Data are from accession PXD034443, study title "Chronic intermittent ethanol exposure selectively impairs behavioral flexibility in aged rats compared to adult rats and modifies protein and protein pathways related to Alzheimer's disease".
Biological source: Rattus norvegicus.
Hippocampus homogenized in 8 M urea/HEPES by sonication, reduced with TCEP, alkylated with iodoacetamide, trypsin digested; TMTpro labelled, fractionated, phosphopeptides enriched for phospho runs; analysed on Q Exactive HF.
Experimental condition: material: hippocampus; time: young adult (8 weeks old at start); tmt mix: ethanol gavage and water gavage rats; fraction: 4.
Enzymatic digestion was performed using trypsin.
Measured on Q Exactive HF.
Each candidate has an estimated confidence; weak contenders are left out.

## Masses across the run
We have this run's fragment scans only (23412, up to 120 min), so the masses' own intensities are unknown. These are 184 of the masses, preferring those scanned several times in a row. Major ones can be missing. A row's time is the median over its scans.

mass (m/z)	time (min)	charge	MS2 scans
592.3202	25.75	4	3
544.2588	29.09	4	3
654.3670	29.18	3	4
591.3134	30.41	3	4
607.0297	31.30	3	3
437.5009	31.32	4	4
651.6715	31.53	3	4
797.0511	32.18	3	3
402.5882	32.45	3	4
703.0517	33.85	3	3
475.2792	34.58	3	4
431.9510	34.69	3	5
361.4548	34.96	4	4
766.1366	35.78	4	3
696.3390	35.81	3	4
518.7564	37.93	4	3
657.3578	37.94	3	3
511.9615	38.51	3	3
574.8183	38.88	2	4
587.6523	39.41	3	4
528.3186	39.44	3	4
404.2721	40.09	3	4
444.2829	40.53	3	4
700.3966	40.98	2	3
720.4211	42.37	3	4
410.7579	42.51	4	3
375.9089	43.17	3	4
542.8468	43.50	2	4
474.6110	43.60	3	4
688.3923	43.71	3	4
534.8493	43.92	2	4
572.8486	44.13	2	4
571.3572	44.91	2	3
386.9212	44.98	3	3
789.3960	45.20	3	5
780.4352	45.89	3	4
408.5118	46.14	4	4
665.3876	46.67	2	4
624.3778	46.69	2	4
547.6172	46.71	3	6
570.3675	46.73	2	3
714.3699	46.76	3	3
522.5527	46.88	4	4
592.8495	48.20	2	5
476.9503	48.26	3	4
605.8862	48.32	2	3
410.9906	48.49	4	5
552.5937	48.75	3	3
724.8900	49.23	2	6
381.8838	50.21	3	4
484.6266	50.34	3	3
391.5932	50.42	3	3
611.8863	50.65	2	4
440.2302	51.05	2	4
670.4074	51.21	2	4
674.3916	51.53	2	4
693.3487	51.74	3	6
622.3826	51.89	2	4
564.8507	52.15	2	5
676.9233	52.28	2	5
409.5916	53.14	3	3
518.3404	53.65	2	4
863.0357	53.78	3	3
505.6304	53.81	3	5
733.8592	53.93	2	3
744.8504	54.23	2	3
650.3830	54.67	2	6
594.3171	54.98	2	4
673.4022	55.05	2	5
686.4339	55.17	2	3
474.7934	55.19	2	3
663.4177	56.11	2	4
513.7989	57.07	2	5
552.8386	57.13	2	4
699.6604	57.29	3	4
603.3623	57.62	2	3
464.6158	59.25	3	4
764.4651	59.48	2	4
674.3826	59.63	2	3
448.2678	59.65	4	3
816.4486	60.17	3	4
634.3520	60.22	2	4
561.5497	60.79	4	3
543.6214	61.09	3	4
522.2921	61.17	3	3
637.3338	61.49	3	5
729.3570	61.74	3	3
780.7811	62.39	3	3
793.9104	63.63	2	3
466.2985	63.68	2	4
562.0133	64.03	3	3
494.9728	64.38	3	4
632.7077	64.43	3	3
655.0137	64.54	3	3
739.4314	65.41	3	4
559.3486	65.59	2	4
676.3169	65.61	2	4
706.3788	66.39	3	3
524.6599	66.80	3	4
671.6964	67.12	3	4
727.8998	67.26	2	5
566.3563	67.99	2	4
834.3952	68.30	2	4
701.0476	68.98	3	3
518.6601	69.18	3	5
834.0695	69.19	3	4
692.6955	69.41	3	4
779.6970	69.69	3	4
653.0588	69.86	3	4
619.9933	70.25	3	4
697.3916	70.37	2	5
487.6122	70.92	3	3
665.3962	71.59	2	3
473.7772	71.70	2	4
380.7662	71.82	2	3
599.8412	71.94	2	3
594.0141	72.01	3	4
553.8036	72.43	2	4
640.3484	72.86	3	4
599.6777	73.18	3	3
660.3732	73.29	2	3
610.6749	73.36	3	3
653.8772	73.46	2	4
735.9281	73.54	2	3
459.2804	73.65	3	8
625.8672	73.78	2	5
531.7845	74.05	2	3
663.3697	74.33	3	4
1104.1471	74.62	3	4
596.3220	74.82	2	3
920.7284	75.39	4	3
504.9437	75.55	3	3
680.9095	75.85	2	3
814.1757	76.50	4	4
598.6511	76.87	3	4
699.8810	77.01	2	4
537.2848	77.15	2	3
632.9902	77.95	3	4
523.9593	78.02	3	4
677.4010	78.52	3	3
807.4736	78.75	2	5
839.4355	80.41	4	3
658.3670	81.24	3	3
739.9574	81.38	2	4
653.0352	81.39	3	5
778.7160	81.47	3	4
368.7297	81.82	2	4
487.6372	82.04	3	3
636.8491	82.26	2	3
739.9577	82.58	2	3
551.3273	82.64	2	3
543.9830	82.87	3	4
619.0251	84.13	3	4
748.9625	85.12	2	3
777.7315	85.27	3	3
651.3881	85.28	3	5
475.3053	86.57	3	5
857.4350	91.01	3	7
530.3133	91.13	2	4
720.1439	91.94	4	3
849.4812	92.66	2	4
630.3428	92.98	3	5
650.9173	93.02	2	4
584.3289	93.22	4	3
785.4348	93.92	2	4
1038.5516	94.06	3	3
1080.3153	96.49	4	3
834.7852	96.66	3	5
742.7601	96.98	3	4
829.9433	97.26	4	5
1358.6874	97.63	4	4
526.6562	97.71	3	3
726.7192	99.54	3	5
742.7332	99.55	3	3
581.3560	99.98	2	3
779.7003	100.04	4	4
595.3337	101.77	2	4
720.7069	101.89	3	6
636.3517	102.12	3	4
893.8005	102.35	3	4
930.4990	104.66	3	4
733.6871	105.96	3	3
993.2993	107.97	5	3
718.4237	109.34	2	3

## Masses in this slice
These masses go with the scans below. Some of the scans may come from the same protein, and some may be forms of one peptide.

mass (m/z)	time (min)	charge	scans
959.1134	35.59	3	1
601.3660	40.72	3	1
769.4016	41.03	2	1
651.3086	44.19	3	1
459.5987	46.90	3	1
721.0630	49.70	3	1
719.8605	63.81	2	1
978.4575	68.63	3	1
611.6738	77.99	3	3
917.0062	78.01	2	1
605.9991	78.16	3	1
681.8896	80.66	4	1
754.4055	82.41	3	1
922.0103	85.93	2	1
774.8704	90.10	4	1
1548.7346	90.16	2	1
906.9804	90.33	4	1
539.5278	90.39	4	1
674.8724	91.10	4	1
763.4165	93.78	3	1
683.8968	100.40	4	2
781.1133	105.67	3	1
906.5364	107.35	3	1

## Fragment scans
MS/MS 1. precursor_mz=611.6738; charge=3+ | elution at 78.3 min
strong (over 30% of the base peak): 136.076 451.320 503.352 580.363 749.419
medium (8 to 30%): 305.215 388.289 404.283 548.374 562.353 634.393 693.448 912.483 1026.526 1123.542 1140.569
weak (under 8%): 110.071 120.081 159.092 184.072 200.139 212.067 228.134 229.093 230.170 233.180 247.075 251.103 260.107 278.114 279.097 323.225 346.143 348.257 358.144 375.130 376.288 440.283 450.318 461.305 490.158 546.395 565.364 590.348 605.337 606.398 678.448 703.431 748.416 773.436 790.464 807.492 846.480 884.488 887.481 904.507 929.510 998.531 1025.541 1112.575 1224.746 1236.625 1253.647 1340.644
Fragment ions: 451.320 [y1+]; 580.363 [y2+]; 693.448 [y3+]; 807.492 [y4+]; 404.283 [b1+]; 503.352 [b2+]; 634.393 [b3+]; 749.419 [b4+]; 912.483 [b5+]; 1026.526 [b6+]; 1140.569 [b7+]; 1253.647 [b8+]; 562.353 [y2-H2O+]; 790.464 [y4-NH3+]; 904.507 [y5-NH3+]; 1123.542 [b7-NH3+]; 1236.625 [b8-NH3+]; 376.288 [a1+]; 606.398 [a3+]; 884.488 [a5+]; 998.531 [a6+]; 1112.575 [a7+]; 200.139 [int NL-CO]; 228.134 [int NL]; 229.093 [int NN]; 247.075 [int MD]; 251.103 [int DY-CO]; 278.114 [int YN]; 279.097 [int DY]; 346.143 [int VMD]; 136.076 [immonium Y]; 305.215 [whole tag]
Candidate sequences:
1. [+304.2071]-VVMDYNNLEK[+304.2071] [confident, 99%]

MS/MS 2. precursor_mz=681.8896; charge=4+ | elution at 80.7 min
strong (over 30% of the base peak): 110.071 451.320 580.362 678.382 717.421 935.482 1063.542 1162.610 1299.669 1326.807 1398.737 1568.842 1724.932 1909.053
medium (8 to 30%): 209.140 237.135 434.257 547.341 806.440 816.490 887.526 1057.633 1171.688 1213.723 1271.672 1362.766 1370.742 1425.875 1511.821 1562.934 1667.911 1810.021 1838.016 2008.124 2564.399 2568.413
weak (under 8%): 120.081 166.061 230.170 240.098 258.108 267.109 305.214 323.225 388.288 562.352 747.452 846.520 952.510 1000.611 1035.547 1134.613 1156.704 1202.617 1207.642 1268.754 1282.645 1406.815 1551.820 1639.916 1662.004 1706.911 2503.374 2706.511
Fragment ions: 451.320 [y1+]; 580.362 [y2+]; 717.421 [y3+]; 816.490 [y4+]; 887.526 [y5+]; 1000.611 [y6+]; 1057.633 [y7+]; 1156.704 [y8+]; 1213.723 [y9+]; 1326.807 [y10+]; 1425.875 [y11+]; 1562.934 [y12+]; 1662.004 [y13+]; 434.257 [b1+]; 547.341 [b2+]; 678.382 [b3+]; 806.440 [b4+]; 935.482 [b5+]; 1063.542 [b6+]; 1162.610 [b7+]; 1299.669 [b8+]; 1398.737 [b9+]; 1511.821 [b10+]; 1568.842 [b11+]; 1667.911 [b12+]; 1724.932 [b13+]; 1838.016 [b14+]; 1909.053 [b15+]; 2008.124 [b16+]; 562.352 [y2-H2O+]; 1282.645 [b8-NH3+]; 1551.820 [b11-NH3+]; 1706.911 [b13-H2O+]; 1035.547 [a6+]; 1134.613 [a7+]; 1271.672 [a8+]; 1370.742 [a9+]; 1639.916 [a12+]; 1810.021 [a14+]; 1362.766 [prec++]; 209.140 [int VH-CO]; 237.135 [int VH]; 240.098 [int QE-H2O]; 258.108 [int QE]; 267.109 [int HE]; 110.071 [immonium H]; 305.214 [whole tag]
Candidate sequences:
1. [+304.2071]-ELMQEQVHVLGVGLAVHEK[+304.2071] [confident, 99%]

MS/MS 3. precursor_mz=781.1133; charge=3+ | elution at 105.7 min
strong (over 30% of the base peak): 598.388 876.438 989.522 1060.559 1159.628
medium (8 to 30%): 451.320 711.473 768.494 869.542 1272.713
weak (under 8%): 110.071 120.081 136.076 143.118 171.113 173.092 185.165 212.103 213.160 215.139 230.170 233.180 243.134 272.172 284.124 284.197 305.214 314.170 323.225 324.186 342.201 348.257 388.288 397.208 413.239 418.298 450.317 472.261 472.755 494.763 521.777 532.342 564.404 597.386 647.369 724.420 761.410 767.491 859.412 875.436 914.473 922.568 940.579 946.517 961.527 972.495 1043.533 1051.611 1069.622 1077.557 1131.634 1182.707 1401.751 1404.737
Fragment ions: 451.320 [y1+]; 598.388 [y2+]; 711.473 [y3+]; 768.494 [y4+]; 869.542 [y5+]; 940.579 [y6+]; 1069.622 [y7+]; 1182.707 [y8+]; 418.298 [b1+]; 532.342 [b2+]; 647.369 [b3+]; 761.410 [b4+]; 876.438 [b5+]; 989.522 [b6+]; 1060.559 [b7+]; 1159.628 [b8+]; 1272.713 [b9+]; 1401.751 [b10+]; 922.568 [y6-H2O+]; 1051.611 [y7-H2O+]; 859.412 [b5-NH3+]; 972.495 [b6-NH3+]; 1043.533 [b7-NH3+]; 961.527 [a6+]; 1131.634 [a8+]; 143.118 [int AV-CO]; 171.113 [int AV]; 173.092 [int AT]; 185.165 [int VL-CO]; 213.160 [int VL]; 215.139 [int LE-CO]; 243.134 [int LE]; 284.197 [int IAV]; 314.170 [int LEA]; 342.201 [int VLE]; 413.239 [int AVLE]; 120.081 [immonium F]; 305.214 [whole tag]
Candidate sequences:
1. [+304.2071]-LNDNDIAVLEATGIFK[+304.2071] [confident, 99%]

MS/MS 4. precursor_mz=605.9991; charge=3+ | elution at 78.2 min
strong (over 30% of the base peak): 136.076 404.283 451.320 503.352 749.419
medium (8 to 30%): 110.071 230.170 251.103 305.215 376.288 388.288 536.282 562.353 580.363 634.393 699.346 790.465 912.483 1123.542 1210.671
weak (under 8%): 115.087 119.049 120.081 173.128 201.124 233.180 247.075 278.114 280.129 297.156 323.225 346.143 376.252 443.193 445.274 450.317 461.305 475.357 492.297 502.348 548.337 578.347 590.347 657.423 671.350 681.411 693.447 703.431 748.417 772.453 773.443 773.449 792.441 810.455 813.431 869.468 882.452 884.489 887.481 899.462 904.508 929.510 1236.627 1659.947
Against scan 1, the neutral mass is about 17.02 Da lighter. Recurring here: that scan's b1+, b2+, b3+, b4+, b5+, y1+, y2+ and y3+. Moved by the same mass: that scan's b7+ to 1123.542, b8+ to 1236.627, y4+ to 790.465.
Fragment ions: 451.320 [y1+]; 580.363 [y2+]; 693.447 [y3+]; 790.465 [y4+]; 904.508 [y5+]; 404.283 [b1+]; 503.352 [b2+]; 634.393 [b3+]; 749.419 [b4+]; 912.483 [b5+]; 1123.542 [b7+]; 1236.627 [b8+]; 562.353 [y2-H2O+]; 772.453 [y4-H2O+]; 773.443 [y4-NH3+]; 887.481 [y5-NH3+]; 376.288 [a1+]; 475.357 [a2+]; 884.489 [a5+]; 247.075 [int MD]; 278.114 [int YN]; 346.143 [int VMD]; 136.076 [immonium Y]; 305.215 [whole tag]
Candidate sequences:
1. [+304.2071]-VVMDYNN[-17.0265]LEK[+304.2071] [likely, 75%]

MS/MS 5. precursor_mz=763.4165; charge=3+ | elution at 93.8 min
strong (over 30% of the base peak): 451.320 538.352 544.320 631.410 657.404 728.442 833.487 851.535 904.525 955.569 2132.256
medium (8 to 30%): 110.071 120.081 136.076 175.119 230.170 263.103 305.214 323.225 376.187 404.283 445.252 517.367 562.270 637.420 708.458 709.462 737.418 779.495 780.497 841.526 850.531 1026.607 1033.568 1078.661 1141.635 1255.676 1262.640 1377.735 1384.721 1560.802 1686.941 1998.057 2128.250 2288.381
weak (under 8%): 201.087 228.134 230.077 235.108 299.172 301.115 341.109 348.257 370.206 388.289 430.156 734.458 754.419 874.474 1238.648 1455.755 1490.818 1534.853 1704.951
Fragment ions: 175.119 [y1+]; 445.252 [y4+]; 544.320 [y5+]; 657.404 [y6+]; 728.442 [y7+]; 841.526 [y8+]; 955.569 [y9+]; 1026.607 [y10+]; 1141.635 [y11+]; 1255.676 [y12+]; 1384.721 [y13+]; 1455.755 [y14+]; 404.283 [b1+]; 517.367 [b2+]; 631.410 [b3+]; 833.487 [b5+]; 904.525 [b6+]; 1033.568 [b7+]; 1262.640 [b9+]; 1560.802 [b12+]; 1238.648 [y12-NH3+]; 201.087 [int AE]; 228.134 [int LN]; 230.077 [int ND]; 299.172 [int ANI]; 301.115 [int NDA]; 370.206 [int ANIA]; 430.156 [int AEND]; 305.214 [whole tag]
Candidate sequences:
1. [+304.2071]-VLNMAAENDANIAIVGNVR [confident, 99%]

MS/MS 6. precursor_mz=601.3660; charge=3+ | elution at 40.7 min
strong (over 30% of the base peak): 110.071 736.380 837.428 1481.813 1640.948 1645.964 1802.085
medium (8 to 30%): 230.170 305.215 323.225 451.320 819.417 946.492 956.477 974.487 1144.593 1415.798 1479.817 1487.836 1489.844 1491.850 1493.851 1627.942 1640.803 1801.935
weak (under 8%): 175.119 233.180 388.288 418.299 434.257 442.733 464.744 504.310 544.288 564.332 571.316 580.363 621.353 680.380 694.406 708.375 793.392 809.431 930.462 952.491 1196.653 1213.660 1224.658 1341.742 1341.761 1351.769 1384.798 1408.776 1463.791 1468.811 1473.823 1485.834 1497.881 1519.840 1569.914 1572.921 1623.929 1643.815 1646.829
Fragment ions: 451.320 [y1+]; 580.363 [y2+]; 694.406 [y3+]; 952.491 [y5+]; 1384.798 [y6+]; 418.299 [b1+]; 1351.769 [b6+]; 1802.085 [prec+]; 305.215 [whole tag]
Candidate sequences:
1. [+304.2071]-IK[+304.2071]EENEK[+304.2071] [possible, 45%]
2. [+304.2071]-LK[+304.2071]EENEK[+304.2071] [possible, 45%]
The sequence fits with Ile and with Leu.

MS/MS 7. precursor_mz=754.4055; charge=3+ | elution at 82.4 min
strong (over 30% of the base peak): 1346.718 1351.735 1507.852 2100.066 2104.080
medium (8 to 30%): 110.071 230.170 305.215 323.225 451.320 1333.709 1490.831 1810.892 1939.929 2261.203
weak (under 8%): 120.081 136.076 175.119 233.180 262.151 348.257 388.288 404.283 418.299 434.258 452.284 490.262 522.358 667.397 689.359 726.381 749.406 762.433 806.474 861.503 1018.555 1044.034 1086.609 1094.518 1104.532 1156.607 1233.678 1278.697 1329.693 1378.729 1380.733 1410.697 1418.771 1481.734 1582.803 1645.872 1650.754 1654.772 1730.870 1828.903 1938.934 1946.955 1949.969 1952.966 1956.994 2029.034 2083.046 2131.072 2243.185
Fragment ions: none made
Candidate sequences: no confident match

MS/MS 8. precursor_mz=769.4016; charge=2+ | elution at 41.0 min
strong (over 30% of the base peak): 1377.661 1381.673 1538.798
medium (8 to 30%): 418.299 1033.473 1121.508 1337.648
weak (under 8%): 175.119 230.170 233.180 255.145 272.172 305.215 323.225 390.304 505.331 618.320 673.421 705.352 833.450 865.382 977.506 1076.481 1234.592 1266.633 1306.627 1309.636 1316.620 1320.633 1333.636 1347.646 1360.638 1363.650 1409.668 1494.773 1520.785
Fragment ions: 175.119 [y1+]; 272.172 [y2+]; 618.320 [y6+]; 705.352 [y7+]; 865.382 [y8+]; 1033.473 [y10+]; 418.299 [b1+]; 505.331 [b2+]; 673.421 [b4+]; 833.450 [b5+]; 977.506 [b7+]; 1266.633 [b10+]; 255.145 [y2-NH3+]; 390.304 [a1+]; 305.215 [whole tag]
Candidate sequences:
1. [+304.2071]-LSPAC[+57.0215]SGTSTPR [probable, 90%]

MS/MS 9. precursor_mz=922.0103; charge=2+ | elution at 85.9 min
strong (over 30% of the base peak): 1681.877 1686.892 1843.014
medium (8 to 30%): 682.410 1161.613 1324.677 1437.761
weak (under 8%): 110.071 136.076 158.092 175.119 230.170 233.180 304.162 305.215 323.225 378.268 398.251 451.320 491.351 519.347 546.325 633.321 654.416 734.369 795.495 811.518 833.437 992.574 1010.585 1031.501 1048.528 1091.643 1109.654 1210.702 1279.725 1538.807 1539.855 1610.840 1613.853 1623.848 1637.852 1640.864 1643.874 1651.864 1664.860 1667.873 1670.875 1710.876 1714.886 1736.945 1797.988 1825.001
Fragment ions: 175.119 [y1+]; 304.162 [y2+]; 633.321 [y5+]; 734.369 [y6+]; 833.437 [y7+]; 1048.528 [y9+]; 1161.613 [y10+]; 1324.677 [y11+]; 1437.761 [y12+]; 519.347 [b2+]; 682.410 [b3+]; 795.495 [b4+]; 1010.585 [b6+]; 1109.654 [b7+]; 1210.702 [b8+]; 1539.855 [b11+]; 158.092 [y1-NH3+]; 1031.501 [y9-NH3+]; 992.574 [b6-H2O+]; 1091.643 [b7-H2O+]; 1279.725 [b9-H2O+]; 1651.864 [b12-NH3+]; 378.268 [a1+]; 491.351 [a2+]; 654.416 [a3+]; 1843.014 [prec+]; 136.076 [immonium Y]; 305.215 [whole tag]
Candidate sequences:
1. [+304.2071]-TLYLQSVTSIEER [confident, 99%]

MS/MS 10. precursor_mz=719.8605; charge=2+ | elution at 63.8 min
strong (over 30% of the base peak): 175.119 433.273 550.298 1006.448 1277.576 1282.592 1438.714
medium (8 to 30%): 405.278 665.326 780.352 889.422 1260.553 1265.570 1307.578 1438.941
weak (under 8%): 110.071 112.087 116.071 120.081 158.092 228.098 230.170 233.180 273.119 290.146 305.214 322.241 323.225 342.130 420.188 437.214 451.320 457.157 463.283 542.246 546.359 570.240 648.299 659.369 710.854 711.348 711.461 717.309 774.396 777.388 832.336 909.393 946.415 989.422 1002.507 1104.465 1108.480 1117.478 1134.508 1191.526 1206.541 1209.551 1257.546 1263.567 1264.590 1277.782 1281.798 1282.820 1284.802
Fragment ions: 175.119 [y1+]; 290.146 [y2+]; 437.214 [y3+]; 550.298 [y4+]; 665.326 [y5+]; 780.352 [y6+]; 909.393 [y7+]; 1006.448 [y8+]; 433.273 [b1+]; 659.369 [b3+]; 774.396 [b4+]; 889.422 [b5+]; 1002.507 [b6+]; 158.092 [y1-NH3+]; 273.119 [y2-NH3+]; 420.188 [y3-NH3+]; 648.299 [y5-NH3+]; 989.422 [y8-NH3+]; 405.278 [a1+]; 710.854 [prec-H2O++]; 711.348 [prec-NH3++]; 1438.714 [prec+]; 342.130 [int PED]; 457.157 [int PEDD]; 570.240 [int PEDDL]; 717.309 [int PEDDLF]; 112.087 [immonium R-NH3]; 120.081 [immonium F]; 305.214 [whole tag]
Candidate sequences:
1. [+304.2071]-QPEDDLFDR [confident, 99%]

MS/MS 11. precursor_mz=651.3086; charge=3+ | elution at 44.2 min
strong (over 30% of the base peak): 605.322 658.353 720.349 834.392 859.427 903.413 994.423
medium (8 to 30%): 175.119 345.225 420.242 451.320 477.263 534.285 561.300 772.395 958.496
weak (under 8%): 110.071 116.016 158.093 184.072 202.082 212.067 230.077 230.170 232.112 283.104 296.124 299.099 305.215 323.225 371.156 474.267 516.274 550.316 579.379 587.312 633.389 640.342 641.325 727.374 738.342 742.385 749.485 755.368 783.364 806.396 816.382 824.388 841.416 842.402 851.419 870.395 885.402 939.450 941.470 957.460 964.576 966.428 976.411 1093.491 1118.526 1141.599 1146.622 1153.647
Fragment ions: 175.119 [y1+]; 345.225 [y3+]; 474.267 [y4+]; 561.300 [y5+]; 658.353 [y6+]; 772.395 [y7+]; 859.427 [y8+]; 958.496 [y9+]; 1118.526 [y10+]; 420.242 [b1+]; 477.263 [b2+]; 534.285 [b3+]; 605.322 [b4+]; 720.349 [b5+]; 834.392 [b6+]; 994.423 [b7+]; 1093.491 [b8+]; 158.093 [y1-NH3+]; 640.342 [y6-H2O+]; 641.325 [y6-NH3+]; 755.368 [y7-NH3+]; 841.416 [y8-H2O+]; 842.402 [y8-NH3+]; 941.470 [y9-NH3+]; 516.274 [b3-H2O+]; 587.312 [b4-H2O+]; 816.382 [b6-H2O+]; 976.411 [b7-H2O+]; 806.396 [a6+]; 966.428 [a7+]; 184.072 [int SN-H2O]; 202.082 [int SN]; 230.077 [int DN]; 371.156 [int PSEG]; 305.215 [whole tag]
Candidate sequences:
1. [+304.2071]-N[+0.9840]GGADNC[+57.0215]VSNPSEGIR [confident, 99%]

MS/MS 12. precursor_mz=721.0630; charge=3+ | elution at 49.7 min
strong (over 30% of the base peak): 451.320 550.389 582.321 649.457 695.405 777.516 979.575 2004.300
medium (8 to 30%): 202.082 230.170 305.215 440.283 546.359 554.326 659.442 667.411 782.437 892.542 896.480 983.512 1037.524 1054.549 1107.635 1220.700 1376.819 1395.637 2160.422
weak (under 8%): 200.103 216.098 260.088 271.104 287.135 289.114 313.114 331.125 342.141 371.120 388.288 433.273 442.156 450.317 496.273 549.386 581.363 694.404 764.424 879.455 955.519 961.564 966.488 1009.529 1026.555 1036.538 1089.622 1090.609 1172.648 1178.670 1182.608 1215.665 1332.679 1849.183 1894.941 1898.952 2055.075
Fragment ions: 451.320 [y1+]; 550.389 [y2+]; 649.457 [y3+]; 777.516 [y5+]; 892.542 [y6+]; 979.575 [y7+]; 1107.635 [y8+]; 554.326 [y8++]; 1178.670 [y9+]; 582.321 [b2+]; 695.405 [b3+]; 782.437 [b4+]; 896.480 [b5+]; 983.512 [b6+]; 1054.549 [b7+]; 1182.608 [b8+]; 961.564 [y7-H2O+]; 1089.622 [y8-H2O+]; 1090.609 [y8-NH3+]; 764.424 [b4-H2O+]; 879.455 [b5-NH3+]; 966.488 [b6-NH3+]; 1036.538 [b7-H2O+]; 1037.524 [b7-NH3+]; 667.411 [a3+]; 955.519 [a6+]; 1026.555 [a7+]; 200.103 [int AQ]; 202.082 [int SN]; 216.098 [int QS]; 260.088 [int SN[+0.9840]G]; 271.104 [int SNS-H2O]; 287.135 [int SAQ]; 289.114 [int SNS]; 313.114 [int QSN[+0.9840]-H2O]; 331.125 [int QSN[+0.9840]]; 305.215 [whole tag]
Candidate sequences:
1. [+304.2071]-NYISNSAQSN[+0.9840]GAVVK[+304.2071] [confident, 99%]

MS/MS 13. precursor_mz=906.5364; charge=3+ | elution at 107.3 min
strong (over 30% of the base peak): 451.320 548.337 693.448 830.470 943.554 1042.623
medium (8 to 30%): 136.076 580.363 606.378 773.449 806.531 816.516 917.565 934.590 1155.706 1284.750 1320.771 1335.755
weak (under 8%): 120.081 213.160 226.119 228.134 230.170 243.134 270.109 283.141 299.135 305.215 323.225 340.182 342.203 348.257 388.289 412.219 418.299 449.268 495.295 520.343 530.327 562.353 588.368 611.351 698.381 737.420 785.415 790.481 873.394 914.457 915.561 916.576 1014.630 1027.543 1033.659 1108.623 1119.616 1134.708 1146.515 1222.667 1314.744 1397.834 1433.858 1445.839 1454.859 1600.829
Fragment ions: 451.320 [y1+]; 580.363 [y2+]; 693.448 [y3+]; 806.531 [y4+]; 934.590 [y5+]; 1033.659 [y6+]; 1134.708 [y7+]; 1320.771 [y9+]; 1433.858 [y10+]; 449.268 [b2+]; 548.337 [b3+]; 773.449 [b5+]; 830.470 [b6+]; 943.554 [b7+]; 1042.623 [b8+]; 1155.706 [b9+]; 1284.750 [b10+]; 1397.834 [b11+]; 1454.859 [b12+]; 562.353 [y2-H2O+]; 916.576 [y5-H2O+]; 917.565 [y5-NH3+]; 530.327 [b3-H2O+]; 520.343 [a3+]; 915.561 [a7+]; 1014.630 [a8+]; 213.160 [int LV]; 226.119 [int PQ]; 228.134 [int VQ]; 243.134 [int LE]; 283.141 [int PQG]; 342.203 [int VLE]; 412.219 [int SVPQ]; 495.295 [int PQGLV]; 305.215 [whole tag]
Candidate sequences:
1. [+304.2071]-GSVPQGLVLEIGETVQILEK[+304.2071] [confident, 99%]

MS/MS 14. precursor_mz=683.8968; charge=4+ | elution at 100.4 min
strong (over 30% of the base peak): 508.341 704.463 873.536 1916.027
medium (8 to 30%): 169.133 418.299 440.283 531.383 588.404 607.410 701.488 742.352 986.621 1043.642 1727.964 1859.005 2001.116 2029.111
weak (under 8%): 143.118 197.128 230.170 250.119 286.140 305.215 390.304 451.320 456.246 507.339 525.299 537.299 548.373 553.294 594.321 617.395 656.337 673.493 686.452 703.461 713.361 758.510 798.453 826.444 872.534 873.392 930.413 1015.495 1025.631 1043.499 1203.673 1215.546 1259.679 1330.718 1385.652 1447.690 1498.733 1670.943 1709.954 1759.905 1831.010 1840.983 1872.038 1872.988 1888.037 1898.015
Fragment ions: none made
Candidate sequences: no reliable match

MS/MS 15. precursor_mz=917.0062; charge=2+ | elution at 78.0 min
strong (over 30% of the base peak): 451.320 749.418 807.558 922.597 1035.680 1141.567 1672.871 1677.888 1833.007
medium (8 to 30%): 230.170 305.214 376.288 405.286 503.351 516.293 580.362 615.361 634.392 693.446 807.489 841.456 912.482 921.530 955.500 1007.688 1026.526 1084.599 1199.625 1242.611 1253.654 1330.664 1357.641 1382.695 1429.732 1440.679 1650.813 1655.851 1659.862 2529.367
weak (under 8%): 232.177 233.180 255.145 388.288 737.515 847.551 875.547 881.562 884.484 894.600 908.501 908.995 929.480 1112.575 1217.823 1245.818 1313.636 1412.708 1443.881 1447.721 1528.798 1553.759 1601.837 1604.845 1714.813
The same neutral mass as scan 1, at another charge and at about the same time. Shared peaks include that scan's b4+, b5+, b6+, b8+, y1+, y2+, y3+ and y4+.
Fragment ions: 451.320 [y1+]; 580.362 [y2+]; 693.446 [y3+]; 807.489 [y4+]; 921.530 [y5+]; 1084.599 [y6+]; 1199.625 [y7+]; 1330.664 [y8+]; 1429.732 [y9+]; 503.351 [b2+]; 634.392 [b3+]; 749.418 [b4+]; 912.482 [b5+]; 1026.526 [b6+]; 1253.654 [b8+]; 1382.695 [b9+]; 1313.636 [y8-NH3+]; 1412.708 [y9-NH3+]; 376.288 [a1+]; 884.484 [a5+]; 908.501 [prec-NH3++]; 1833.007 [prec+]; 305.214 [whole tag]; 908.995 [prec-NH3++ iso1]
Candidate sequences:
1. [+304.2071]-VVMDYNNLEK[+304.2071] [confident, 99%]

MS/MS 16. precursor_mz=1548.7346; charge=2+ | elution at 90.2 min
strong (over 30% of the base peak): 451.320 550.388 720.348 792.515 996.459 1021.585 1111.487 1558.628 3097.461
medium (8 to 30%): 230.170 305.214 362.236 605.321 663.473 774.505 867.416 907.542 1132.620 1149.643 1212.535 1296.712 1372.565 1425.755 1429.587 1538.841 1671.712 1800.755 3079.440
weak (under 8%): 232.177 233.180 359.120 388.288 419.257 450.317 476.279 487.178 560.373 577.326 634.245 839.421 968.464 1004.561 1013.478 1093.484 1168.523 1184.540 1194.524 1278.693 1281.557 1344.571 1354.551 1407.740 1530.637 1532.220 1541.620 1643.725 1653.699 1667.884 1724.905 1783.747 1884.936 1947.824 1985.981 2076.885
Fragment ions: 451.320 [y1+]; 550.388 [y2+]; 663.473 [y3+]; 792.515 [y4+]; 907.542 [y5+]; 1021.585 [y6+]; 1149.643 [y7+]; 1296.712 [y8+]; 1425.755 [y9+]; 1538.841 [y10+]; 1667.884 [y11+]; 1724.905 [y12+]; 1884.936 [y13+]; 1985.981 [y14+]; 362.236 [b1+]; 419.257 [b2+]; 476.279 [b3+]; 605.321 [b4+]; 720.348 [b5+]; 867.416 [b6+]; 996.459 [b7+]; 1111.487 [b8+]; 1212.535 [b9+]; 1372.565 [b10+]; 1429.587 [b11+]; 1558.628 [b12+]; 1671.712 [b13+]; 1800.755 [b14+]; 1947.824 [b15+]; 774.505 [y4-H2O+]; 1004.561 [y6-NH3+]; 1132.620 [y7-NH3+]; 1278.693 [y8-H2O+]; 1407.740 [y9-H2O+]; 1093.484 [b8-H2O+]; 1194.524 [b9-H2O+]; 1354.551 [b10-H2O+]; 1653.699 [b13-H2O+]; 577.326 [a4+]; 839.421 [a6+]; 968.464 [a7+]; 1184.540 [a9+]; 1344.571 [a10+]; 1530.637 [a12+]; 1643.725 [a13+]; 359.120 [int NDE]; 487.178 [int QNDE]; 305.214 [whole tag]
Candidate sequences:
1. [+304.2071]-GGGEDFEDTC[+57.0215]GELEFQNDEIVK[+304.2071] [confident, 99%]

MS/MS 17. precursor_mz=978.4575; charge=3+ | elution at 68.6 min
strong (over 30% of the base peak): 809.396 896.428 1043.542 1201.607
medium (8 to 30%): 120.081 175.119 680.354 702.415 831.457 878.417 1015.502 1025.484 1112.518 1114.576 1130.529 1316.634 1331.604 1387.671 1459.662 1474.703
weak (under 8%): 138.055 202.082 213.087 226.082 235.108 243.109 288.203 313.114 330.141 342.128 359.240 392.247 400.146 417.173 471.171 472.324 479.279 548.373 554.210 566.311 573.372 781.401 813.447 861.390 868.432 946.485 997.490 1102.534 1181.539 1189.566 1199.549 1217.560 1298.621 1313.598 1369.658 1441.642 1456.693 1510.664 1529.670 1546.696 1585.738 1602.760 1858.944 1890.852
Fragment ions: 175.119 [y1+]; 288.203 [y2+]; 359.240 [y3+]; 472.324 [y4+]; 573.372 [y5+]; 702.415 [y6+]; 831.457 [y7+]; 946.485 [y8+]; 1043.542 [y9+]; 1114.576 [y10+]; 1201.607 [y11+]; 1316.634 [y12+]; 1387.671 [y13+]; 1474.703 [y14+]; 1602.760 [y15+]; 392.247 [b1+]; 479.279 [b2+]; 566.311 [b3+]; 680.354 [b4+]; 809.396 [b5+]; 896.428 [b6+]; 1130.529 [b8+]; 1217.560 [b9+]; 1331.604 [b10+]; 1459.662 [b11+]; 1546.696 [b12+]; 813.447 [y7-H2O+]; 1298.621 [y12-H2O+]; 1369.658 [y13-H2O+]; 1456.693 [y14-H2O+]; 1585.738 [y15-NH3+]; 878.417 [b6-H2O+]; 1025.484 [b7-H2O+]; 1112.518 [b8-H2O+]; 1199.549 [b9-H2O+]; 1313.598 [b10-H2O+]; 1441.642 [b11-H2O+]; 1529.670 [b12-NH3+]; 781.401 [a5+]; 868.432 [a6+]; 1102.534 [a8+]; 1189.566 [a9+]; 202.082 [int SN]; 213.087 [int PD]; 235.108 [int SF]; 243.109 [int NQ]; 330.141 [int SNQ]; 342.128 [int PDE]; 417.173 [int SSNQ]; 471.171 [int PDEE]; 120.081 [immonium F]
Candidate sequences:
1. [+304.2071]-SSSNESFSSNQSADSAPDEETLALR [confident, 99%]

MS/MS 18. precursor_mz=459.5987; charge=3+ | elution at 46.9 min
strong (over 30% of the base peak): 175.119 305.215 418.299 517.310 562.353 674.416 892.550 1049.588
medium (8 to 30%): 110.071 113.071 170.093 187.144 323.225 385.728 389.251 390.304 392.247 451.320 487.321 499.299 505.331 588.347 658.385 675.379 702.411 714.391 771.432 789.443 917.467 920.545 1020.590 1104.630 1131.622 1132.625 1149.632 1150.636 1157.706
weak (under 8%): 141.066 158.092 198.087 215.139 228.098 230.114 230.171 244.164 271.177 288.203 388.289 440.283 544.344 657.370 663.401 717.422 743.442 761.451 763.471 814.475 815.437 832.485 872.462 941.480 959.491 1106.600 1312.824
Fragment ions: 175.119 [y1+]; 288.203 [y2+]; 389.251 [y3+]; 517.310 [y5+]; 588.347 [y6+]; 657.370 [y7+]; 714.391 [y8+]; 815.437 [y9+]; 872.462 [y10+]; 959.491 [y11+]; 418.299 [b1+]; 505.331 [b2+]; 562.353 [b3+]; 663.401 [b4+]; 789.443 [b6+]; 158.092 [y1-NH3+]; 271.177 [y2-NH3+]; 499.299 [y5-H2O+]; 941.480 [y11-H2O+]; 487.321 [b2-H2O+]; 544.344 [b3-H2O+]; 702.411 [b5-H2O+]; 771.432 [b6-H2O+]; 390.304 [a1+]; 761.451 [a6+]; 113.071 [int S[-18.0106]A-CO]; 141.066 [int S[-18.0106]A]; 187.144 [int TI-CO]; 198.087 [int GS[-18.0106]A]; 215.139 [int TI]; 228.098 [int TGS[-18.0106]]; 230.114 [int GAT]; 305.215 [whole tag]
Candidate sequences:
1. [+304.2071]-LSGTGS[-18.0106]AGATIR [likely, 65%]
2. [+304.2071]-LSGT[-18.0106]GSAGATIR [unlikely, 10%]
The fragments leave the site open.

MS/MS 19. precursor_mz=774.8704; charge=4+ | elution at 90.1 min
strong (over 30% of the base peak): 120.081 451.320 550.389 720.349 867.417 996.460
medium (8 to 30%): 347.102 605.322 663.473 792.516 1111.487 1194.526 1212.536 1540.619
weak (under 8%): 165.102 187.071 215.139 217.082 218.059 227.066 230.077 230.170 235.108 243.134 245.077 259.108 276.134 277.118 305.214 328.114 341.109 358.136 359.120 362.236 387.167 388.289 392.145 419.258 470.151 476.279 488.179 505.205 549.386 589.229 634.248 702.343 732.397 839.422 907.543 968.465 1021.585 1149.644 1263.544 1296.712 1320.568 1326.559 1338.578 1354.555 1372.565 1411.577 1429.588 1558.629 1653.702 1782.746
The same neutral mass as scan 16, in a different charge state and at about the same time. Recurring here: that scan's y1+, y2+, y3+, y4+, y5+, y6+, y7+ and y8+.
Fragment ions: 451.320 [y1+]; 550.389 [y2+]; 663.473 [y3+]; 792.516 [y4+]; 907.543 [y5+]; 1021.585 [y6+]; 1149.644 [y7+]; 1296.712 [y8+]; 362.236 [b1+]; 419.258 [b2+]; 476.279 [b3+]; 605.322 [b4+]; 720.349 [b5+]; 867.417 [b6+]; 996.460 [b7+]; 1111.487 [b8+]; 1212.536 [b9+]; 1372.565 [b10+]; 1429.588 [b11+]; 1558.629 [b12+]; 702.343 [b5-H2O+]; 1194.526 [b9-H2O+]; 1354.555 [b10-H2O+]; 1411.577 [b11-H2O+]; 1540.619 [b12-H2O+]; 1653.702 [b13-H2O+]; 1782.746 [b14-H2O+]; 839.422 [a6+]; 968.465 [a7+]; 187.071 [int GE]; 215.139 [int EL-CO]; 217.082 [int DT]; 218.059 [int C[+57.0215]G]; 227.066 [int ED-H2O]; 230.077 [int ND]; 243.134 [int EL]; 245.077 [int ED]; 259.108 [int FE-H2O]; 276.134 [int FQ]; 277.118 [int FE]; 341.109 [int NDE-H2O]; 347.102 [int C[+57.0215]GE]; 358.136 [int QND]; 359.120 [int NDE]; 392.145 [int EDF]; 505.205 [int FQND]; 120.081 [immonium F]; 305.214 [whole tag]
Candidate sequences:
1. [+304.2071]-GGGEDFEDTC[+57.0215]GELEFQNDEIVK[+304.2071] [confident, 99%]

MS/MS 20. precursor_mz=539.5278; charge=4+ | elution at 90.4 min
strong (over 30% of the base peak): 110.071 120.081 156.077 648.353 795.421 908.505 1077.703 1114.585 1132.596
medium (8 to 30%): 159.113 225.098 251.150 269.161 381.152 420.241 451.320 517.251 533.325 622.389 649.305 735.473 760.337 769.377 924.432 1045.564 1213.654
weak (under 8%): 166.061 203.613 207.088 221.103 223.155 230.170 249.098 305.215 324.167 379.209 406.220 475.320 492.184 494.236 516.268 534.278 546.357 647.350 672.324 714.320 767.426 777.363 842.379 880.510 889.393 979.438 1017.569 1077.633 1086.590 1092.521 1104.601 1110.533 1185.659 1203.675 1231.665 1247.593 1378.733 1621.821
Fragment ions: 156.077 [y1+]; 269.161 [y2+]; 406.220 [y3+]; 203.613 [y3++]; 534.278 [y4+]; 649.305 [y5+]; 777.363 [y6+]; 924.432 [y7+]; 1110.533 [y9+]; 1247.593 [y10+]; 420.241 [b1+]; 533.325 [b2+]; 648.353 [b3+]; 795.421 [b4+]; 908.505 [b5+]; 1045.564 [b6+]; 1132.596 [b7+]; 1231.665 [b8+]; 1378.733 [b9+]; 1621.821 [b11+]; 251.150 [y2-H2O+]; 516.268 [y4-H2O+]; 517.251 [y4-NH3+]; 760.337 [y6-NH3+]; 1092.521 [y9-H2O+]; 672.324 [y11-NH3++]; 1114.585 [b7-H2O+]; 1213.654 [b8-H2O+]; 767.426 [a4+]; 880.510 [a5+]; 1017.569 [a6+]; 1104.601 [a7+]; 1203.675 [a8+]; 207.088 [int HS-H2O]; 225.098 [int HS]; 324.167 [int HSV]; 379.209 [int QHL]; 381.152 [int DQH]; 494.236 [int DQHL]; 110.071 [immonium H]; 120.081 [immonium F]; 305.215 [whole tag]
Candidate sequences:
1. [+304.2071]-DLDFLHSVFQDQHLH [confident, 99%]

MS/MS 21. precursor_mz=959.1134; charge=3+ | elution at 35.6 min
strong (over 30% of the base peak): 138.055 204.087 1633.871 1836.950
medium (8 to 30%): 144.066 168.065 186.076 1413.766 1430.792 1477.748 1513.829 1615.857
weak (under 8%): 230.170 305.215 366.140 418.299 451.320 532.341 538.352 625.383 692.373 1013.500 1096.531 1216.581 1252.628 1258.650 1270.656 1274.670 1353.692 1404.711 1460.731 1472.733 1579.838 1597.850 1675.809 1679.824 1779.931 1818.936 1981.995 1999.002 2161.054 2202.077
Fragment ions: 451.320 [y1+]; 538.352 [y2+]; 625.383 [y3+]; 1013.500 [y6+]; 418.299 [b1+]; 532.341 [b2+]; 692.373 [b3+]; 138.055 [HexNAc fragment]; 144.066 [HexNAc fragment]; 168.065 [HexNAc-2H2O]; 186.076 [HexNAc-H2O]; 204.087 [HexNAc]; 366.140 [HexHexNAc]; 1430.792 [Y0+]; 1633.871 [Y1+]; 1779.931 [Y1+Fuc+]; 1836.950 [Y2+]; 1999.002 [Y3+]; 2161.054 [Y4+]; 305.215 [whole tag]
Candidate sequences:
1. [+304.2071]-INC[+57.0215]N[+1444.5339]SSK[+304.2071] [probable, 90%]

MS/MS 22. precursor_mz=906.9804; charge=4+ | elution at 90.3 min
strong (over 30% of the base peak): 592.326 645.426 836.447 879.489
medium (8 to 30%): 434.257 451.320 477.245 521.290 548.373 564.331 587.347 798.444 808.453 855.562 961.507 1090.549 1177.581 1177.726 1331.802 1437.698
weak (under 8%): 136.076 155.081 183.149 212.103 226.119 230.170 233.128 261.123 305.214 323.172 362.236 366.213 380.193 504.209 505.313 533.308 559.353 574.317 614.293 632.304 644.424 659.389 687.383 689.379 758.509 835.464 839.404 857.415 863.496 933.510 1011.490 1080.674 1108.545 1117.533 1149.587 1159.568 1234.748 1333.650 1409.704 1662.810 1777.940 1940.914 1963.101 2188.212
Fragment ions: 451.320 [y1+]; 548.373 [y2+]; 645.426 [y3+]; 758.509 [y4+]; 855.562 [y5+]; 1080.674 [y7+]; 1177.726 [y8+]; 1234.748 [y9+]; 1331.802 [y10+]; 1963.101 [y16+]; 2188.212 [y19+]; 362.236 [b1+]; 587.347 [b3+]; 798.444 [b5+]; 961.507 [b6+]; 1090.549 [b7+]; 1177.581 [b8+]; 1437.698 [b10+]; 1662.810 [b13+]; 1159.568 [b8-H2O+]; 559.353 [a3+]; 933.510 [a6+]; 1149.587 [a8+]; 1409.704 [a10+]; 226.119 [int PGA]; 323.172 [int PQP]; 380.193 [int QPGP]; 477.245 [int PGPPQ]; 504.209 [int PNYE]; 533.308 [int PPQPL]; 632.304 [int PTFGTQ]; 136.076 [immonium Y]; 305.214 [whole tag]
Candidate sequences:
1. [+304.2071]-GPQPNYESPYPGAPTFGTQPGPPQPLPPK[+304.2071] [confident, 99%]

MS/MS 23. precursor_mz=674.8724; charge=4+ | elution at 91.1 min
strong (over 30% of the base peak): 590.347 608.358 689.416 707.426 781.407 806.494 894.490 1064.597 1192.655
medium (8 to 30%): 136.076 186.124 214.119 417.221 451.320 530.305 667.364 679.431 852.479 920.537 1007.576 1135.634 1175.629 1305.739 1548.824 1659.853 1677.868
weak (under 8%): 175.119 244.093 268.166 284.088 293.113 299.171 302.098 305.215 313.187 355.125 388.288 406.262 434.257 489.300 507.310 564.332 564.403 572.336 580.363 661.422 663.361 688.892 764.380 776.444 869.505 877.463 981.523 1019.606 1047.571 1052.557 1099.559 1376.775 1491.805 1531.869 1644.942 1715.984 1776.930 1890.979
Fragment ions: 175.119 [y1+]; 417.221 [y3+]; 530.305 [y4+]; 667.364 [y5+]; 781.407 [y6+]; 894.490 [y7+]; 1007.576 [y8+]; 1064.597 [y9+]; 1135.634 [y10+]; 1192.655 [y11+]; 1305.739 [y12+]; 1376.775 [y13+]; 688.892 [y13++]; 1491.805 [y14+]; 1548.824 [y15+]; 1677.868 [y16+]; 1776.930 [y17+]; 1890.979 [y18+]; 406.262 [b1+]; 507.310 [b2+]; 608.358 [b3+]; 707.426 [b4+]; 806.494 [b5+]; 920.537 [b6+]; 1019.606 [b7+]; 764.380 [y6-NH3+]; 877.463 [y7-NH3+]; 1047.571 [y9-NH3+]; 1175.629 [y11-NH3+]; 1659.853 [y16-H2O+]; 489.300 [b2-H2O+]; 590.347 [b3-H2O+]; 689.416 [b4-H2O+]; 580.363 [a3+]; 679.431 [a4+]; 186.124 [int VN-CO]; 214.119 [int VN]; 244.093 [int GDA]; 284.088 [int EGD-H2O]; 299.171 [int LGAG]; 302.098 [int EGD]; 313.187 [int VVN]; 305.215 [whole tag]
Candidate sequences:
1. [+304.2071]-TTTVVNVEGDALGAGILNHLNQR [confident, 99%]

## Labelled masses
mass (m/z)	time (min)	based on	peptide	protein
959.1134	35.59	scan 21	[+304.2071]-INC[+57.0215]N[+1444.5339]SSK[+304.2071]	Nrxn1 (or a close relative)
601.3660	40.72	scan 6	[+304.2071]-IK[+304.2071]EENEK[+304.2071] (I or L uncertain)	Top1 (or a close relative)
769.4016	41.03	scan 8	[+304.2071]-LSPAC[+57.0215]SGTSTPR	Dock3
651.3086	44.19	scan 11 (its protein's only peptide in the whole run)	[+304.2071]-N[+0.9840]GGADNC[+57.0215]VSNPSEGIR	Grid1 (rests on one peptide)
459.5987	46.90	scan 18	[+304.2071]-LSGTGS[-18.0106]AGATIR (uncertain)	Pgm1, if the peptide is right
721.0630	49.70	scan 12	[+304.2071]-NYISNSAQSN[+0.9840]GAVVK[+304.2071]	Nrxn1 (or a close relative)
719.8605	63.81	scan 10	[+304.2071]-QPEDDLFDR	Top1
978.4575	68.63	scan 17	[+304.2071]-SSSNESFSSNQSADSAPDEETLALR	SBF1/SBF2 domain-containing protein (A6IZL7)
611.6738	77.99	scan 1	[+304.2071]-VVMDYNNLEK[+304.2071]	Pnp
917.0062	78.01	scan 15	[+304.2071]-VVMDYNNLEK[+304.2071]	Pnp
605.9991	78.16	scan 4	[+304.2071]-VVMDYNN[-17.0265]LEK[+304.2071] (uncertain)	Pnp, if the peptide is right
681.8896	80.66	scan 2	[+304.2071]-ELMQEQVHVLGVGLAVHEK[+304.2071]	Dock3
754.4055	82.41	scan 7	not assigned	-
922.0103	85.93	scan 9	[+304.2071]-TLYLQSVTSIEER	Uba3
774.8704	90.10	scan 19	[+304.2071]-GGGEDFEDTC[+57.0215]GELEFQNDEIVK[+304.2071]	Slc8a1
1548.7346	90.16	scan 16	[+304.2071]-GGGEDFEDTC[+57.0215]GELEFQNDEIVK[+304.2071]	Slc8a1
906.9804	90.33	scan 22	[+304.2071]-GPQPNYESPYPGAPTFGTQPGPPQPLPPK[+304.2071]	Sec24c
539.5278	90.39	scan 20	[+304.2071]-DLDFLHSVFQDQHLH	Cask
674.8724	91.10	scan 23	[+304.2071]-TTTVVNVEGDALGAGILNHLNQR	Slc1a4
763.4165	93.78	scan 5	[+304.2071]-VLNMAAENDANIAIVGNVR	Nrxn1
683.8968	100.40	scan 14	not assigned	-
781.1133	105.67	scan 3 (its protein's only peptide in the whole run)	[+304.2071]-LNDNDIAVLEATGIFK[+304.2071]	Slit3 (rests on one peptide)
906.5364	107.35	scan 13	[+304.2071]-GSVPQGLVLEIGETVQILEK[+304.2071]	Dock3

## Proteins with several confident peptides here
- Scans 2, 8 and 13: 3 peptides of Dedicator of cyto-kinesis 3 (Dock3, F1M4N6). These scans cover residues 19-38, 1584-1602 and 1636-1647 of its 2071 residues.
- Scans 5, 12 and 21: 3 peptides of Neurexin-1 (Nrxn1, Q63372). These scans cover residues 810-816, 1330-1348 and 1493-1507 of its 1530 residues. 2 of the peptides could also come from a close relative.
- Scans 6 and 10: 2 peptides of DNA topoisomerase 1 (Top1, Q9WUL0). These scans cover residues 329-335 and 561-569 of its 767 residues. 1 of the peptides could also come from a close relative.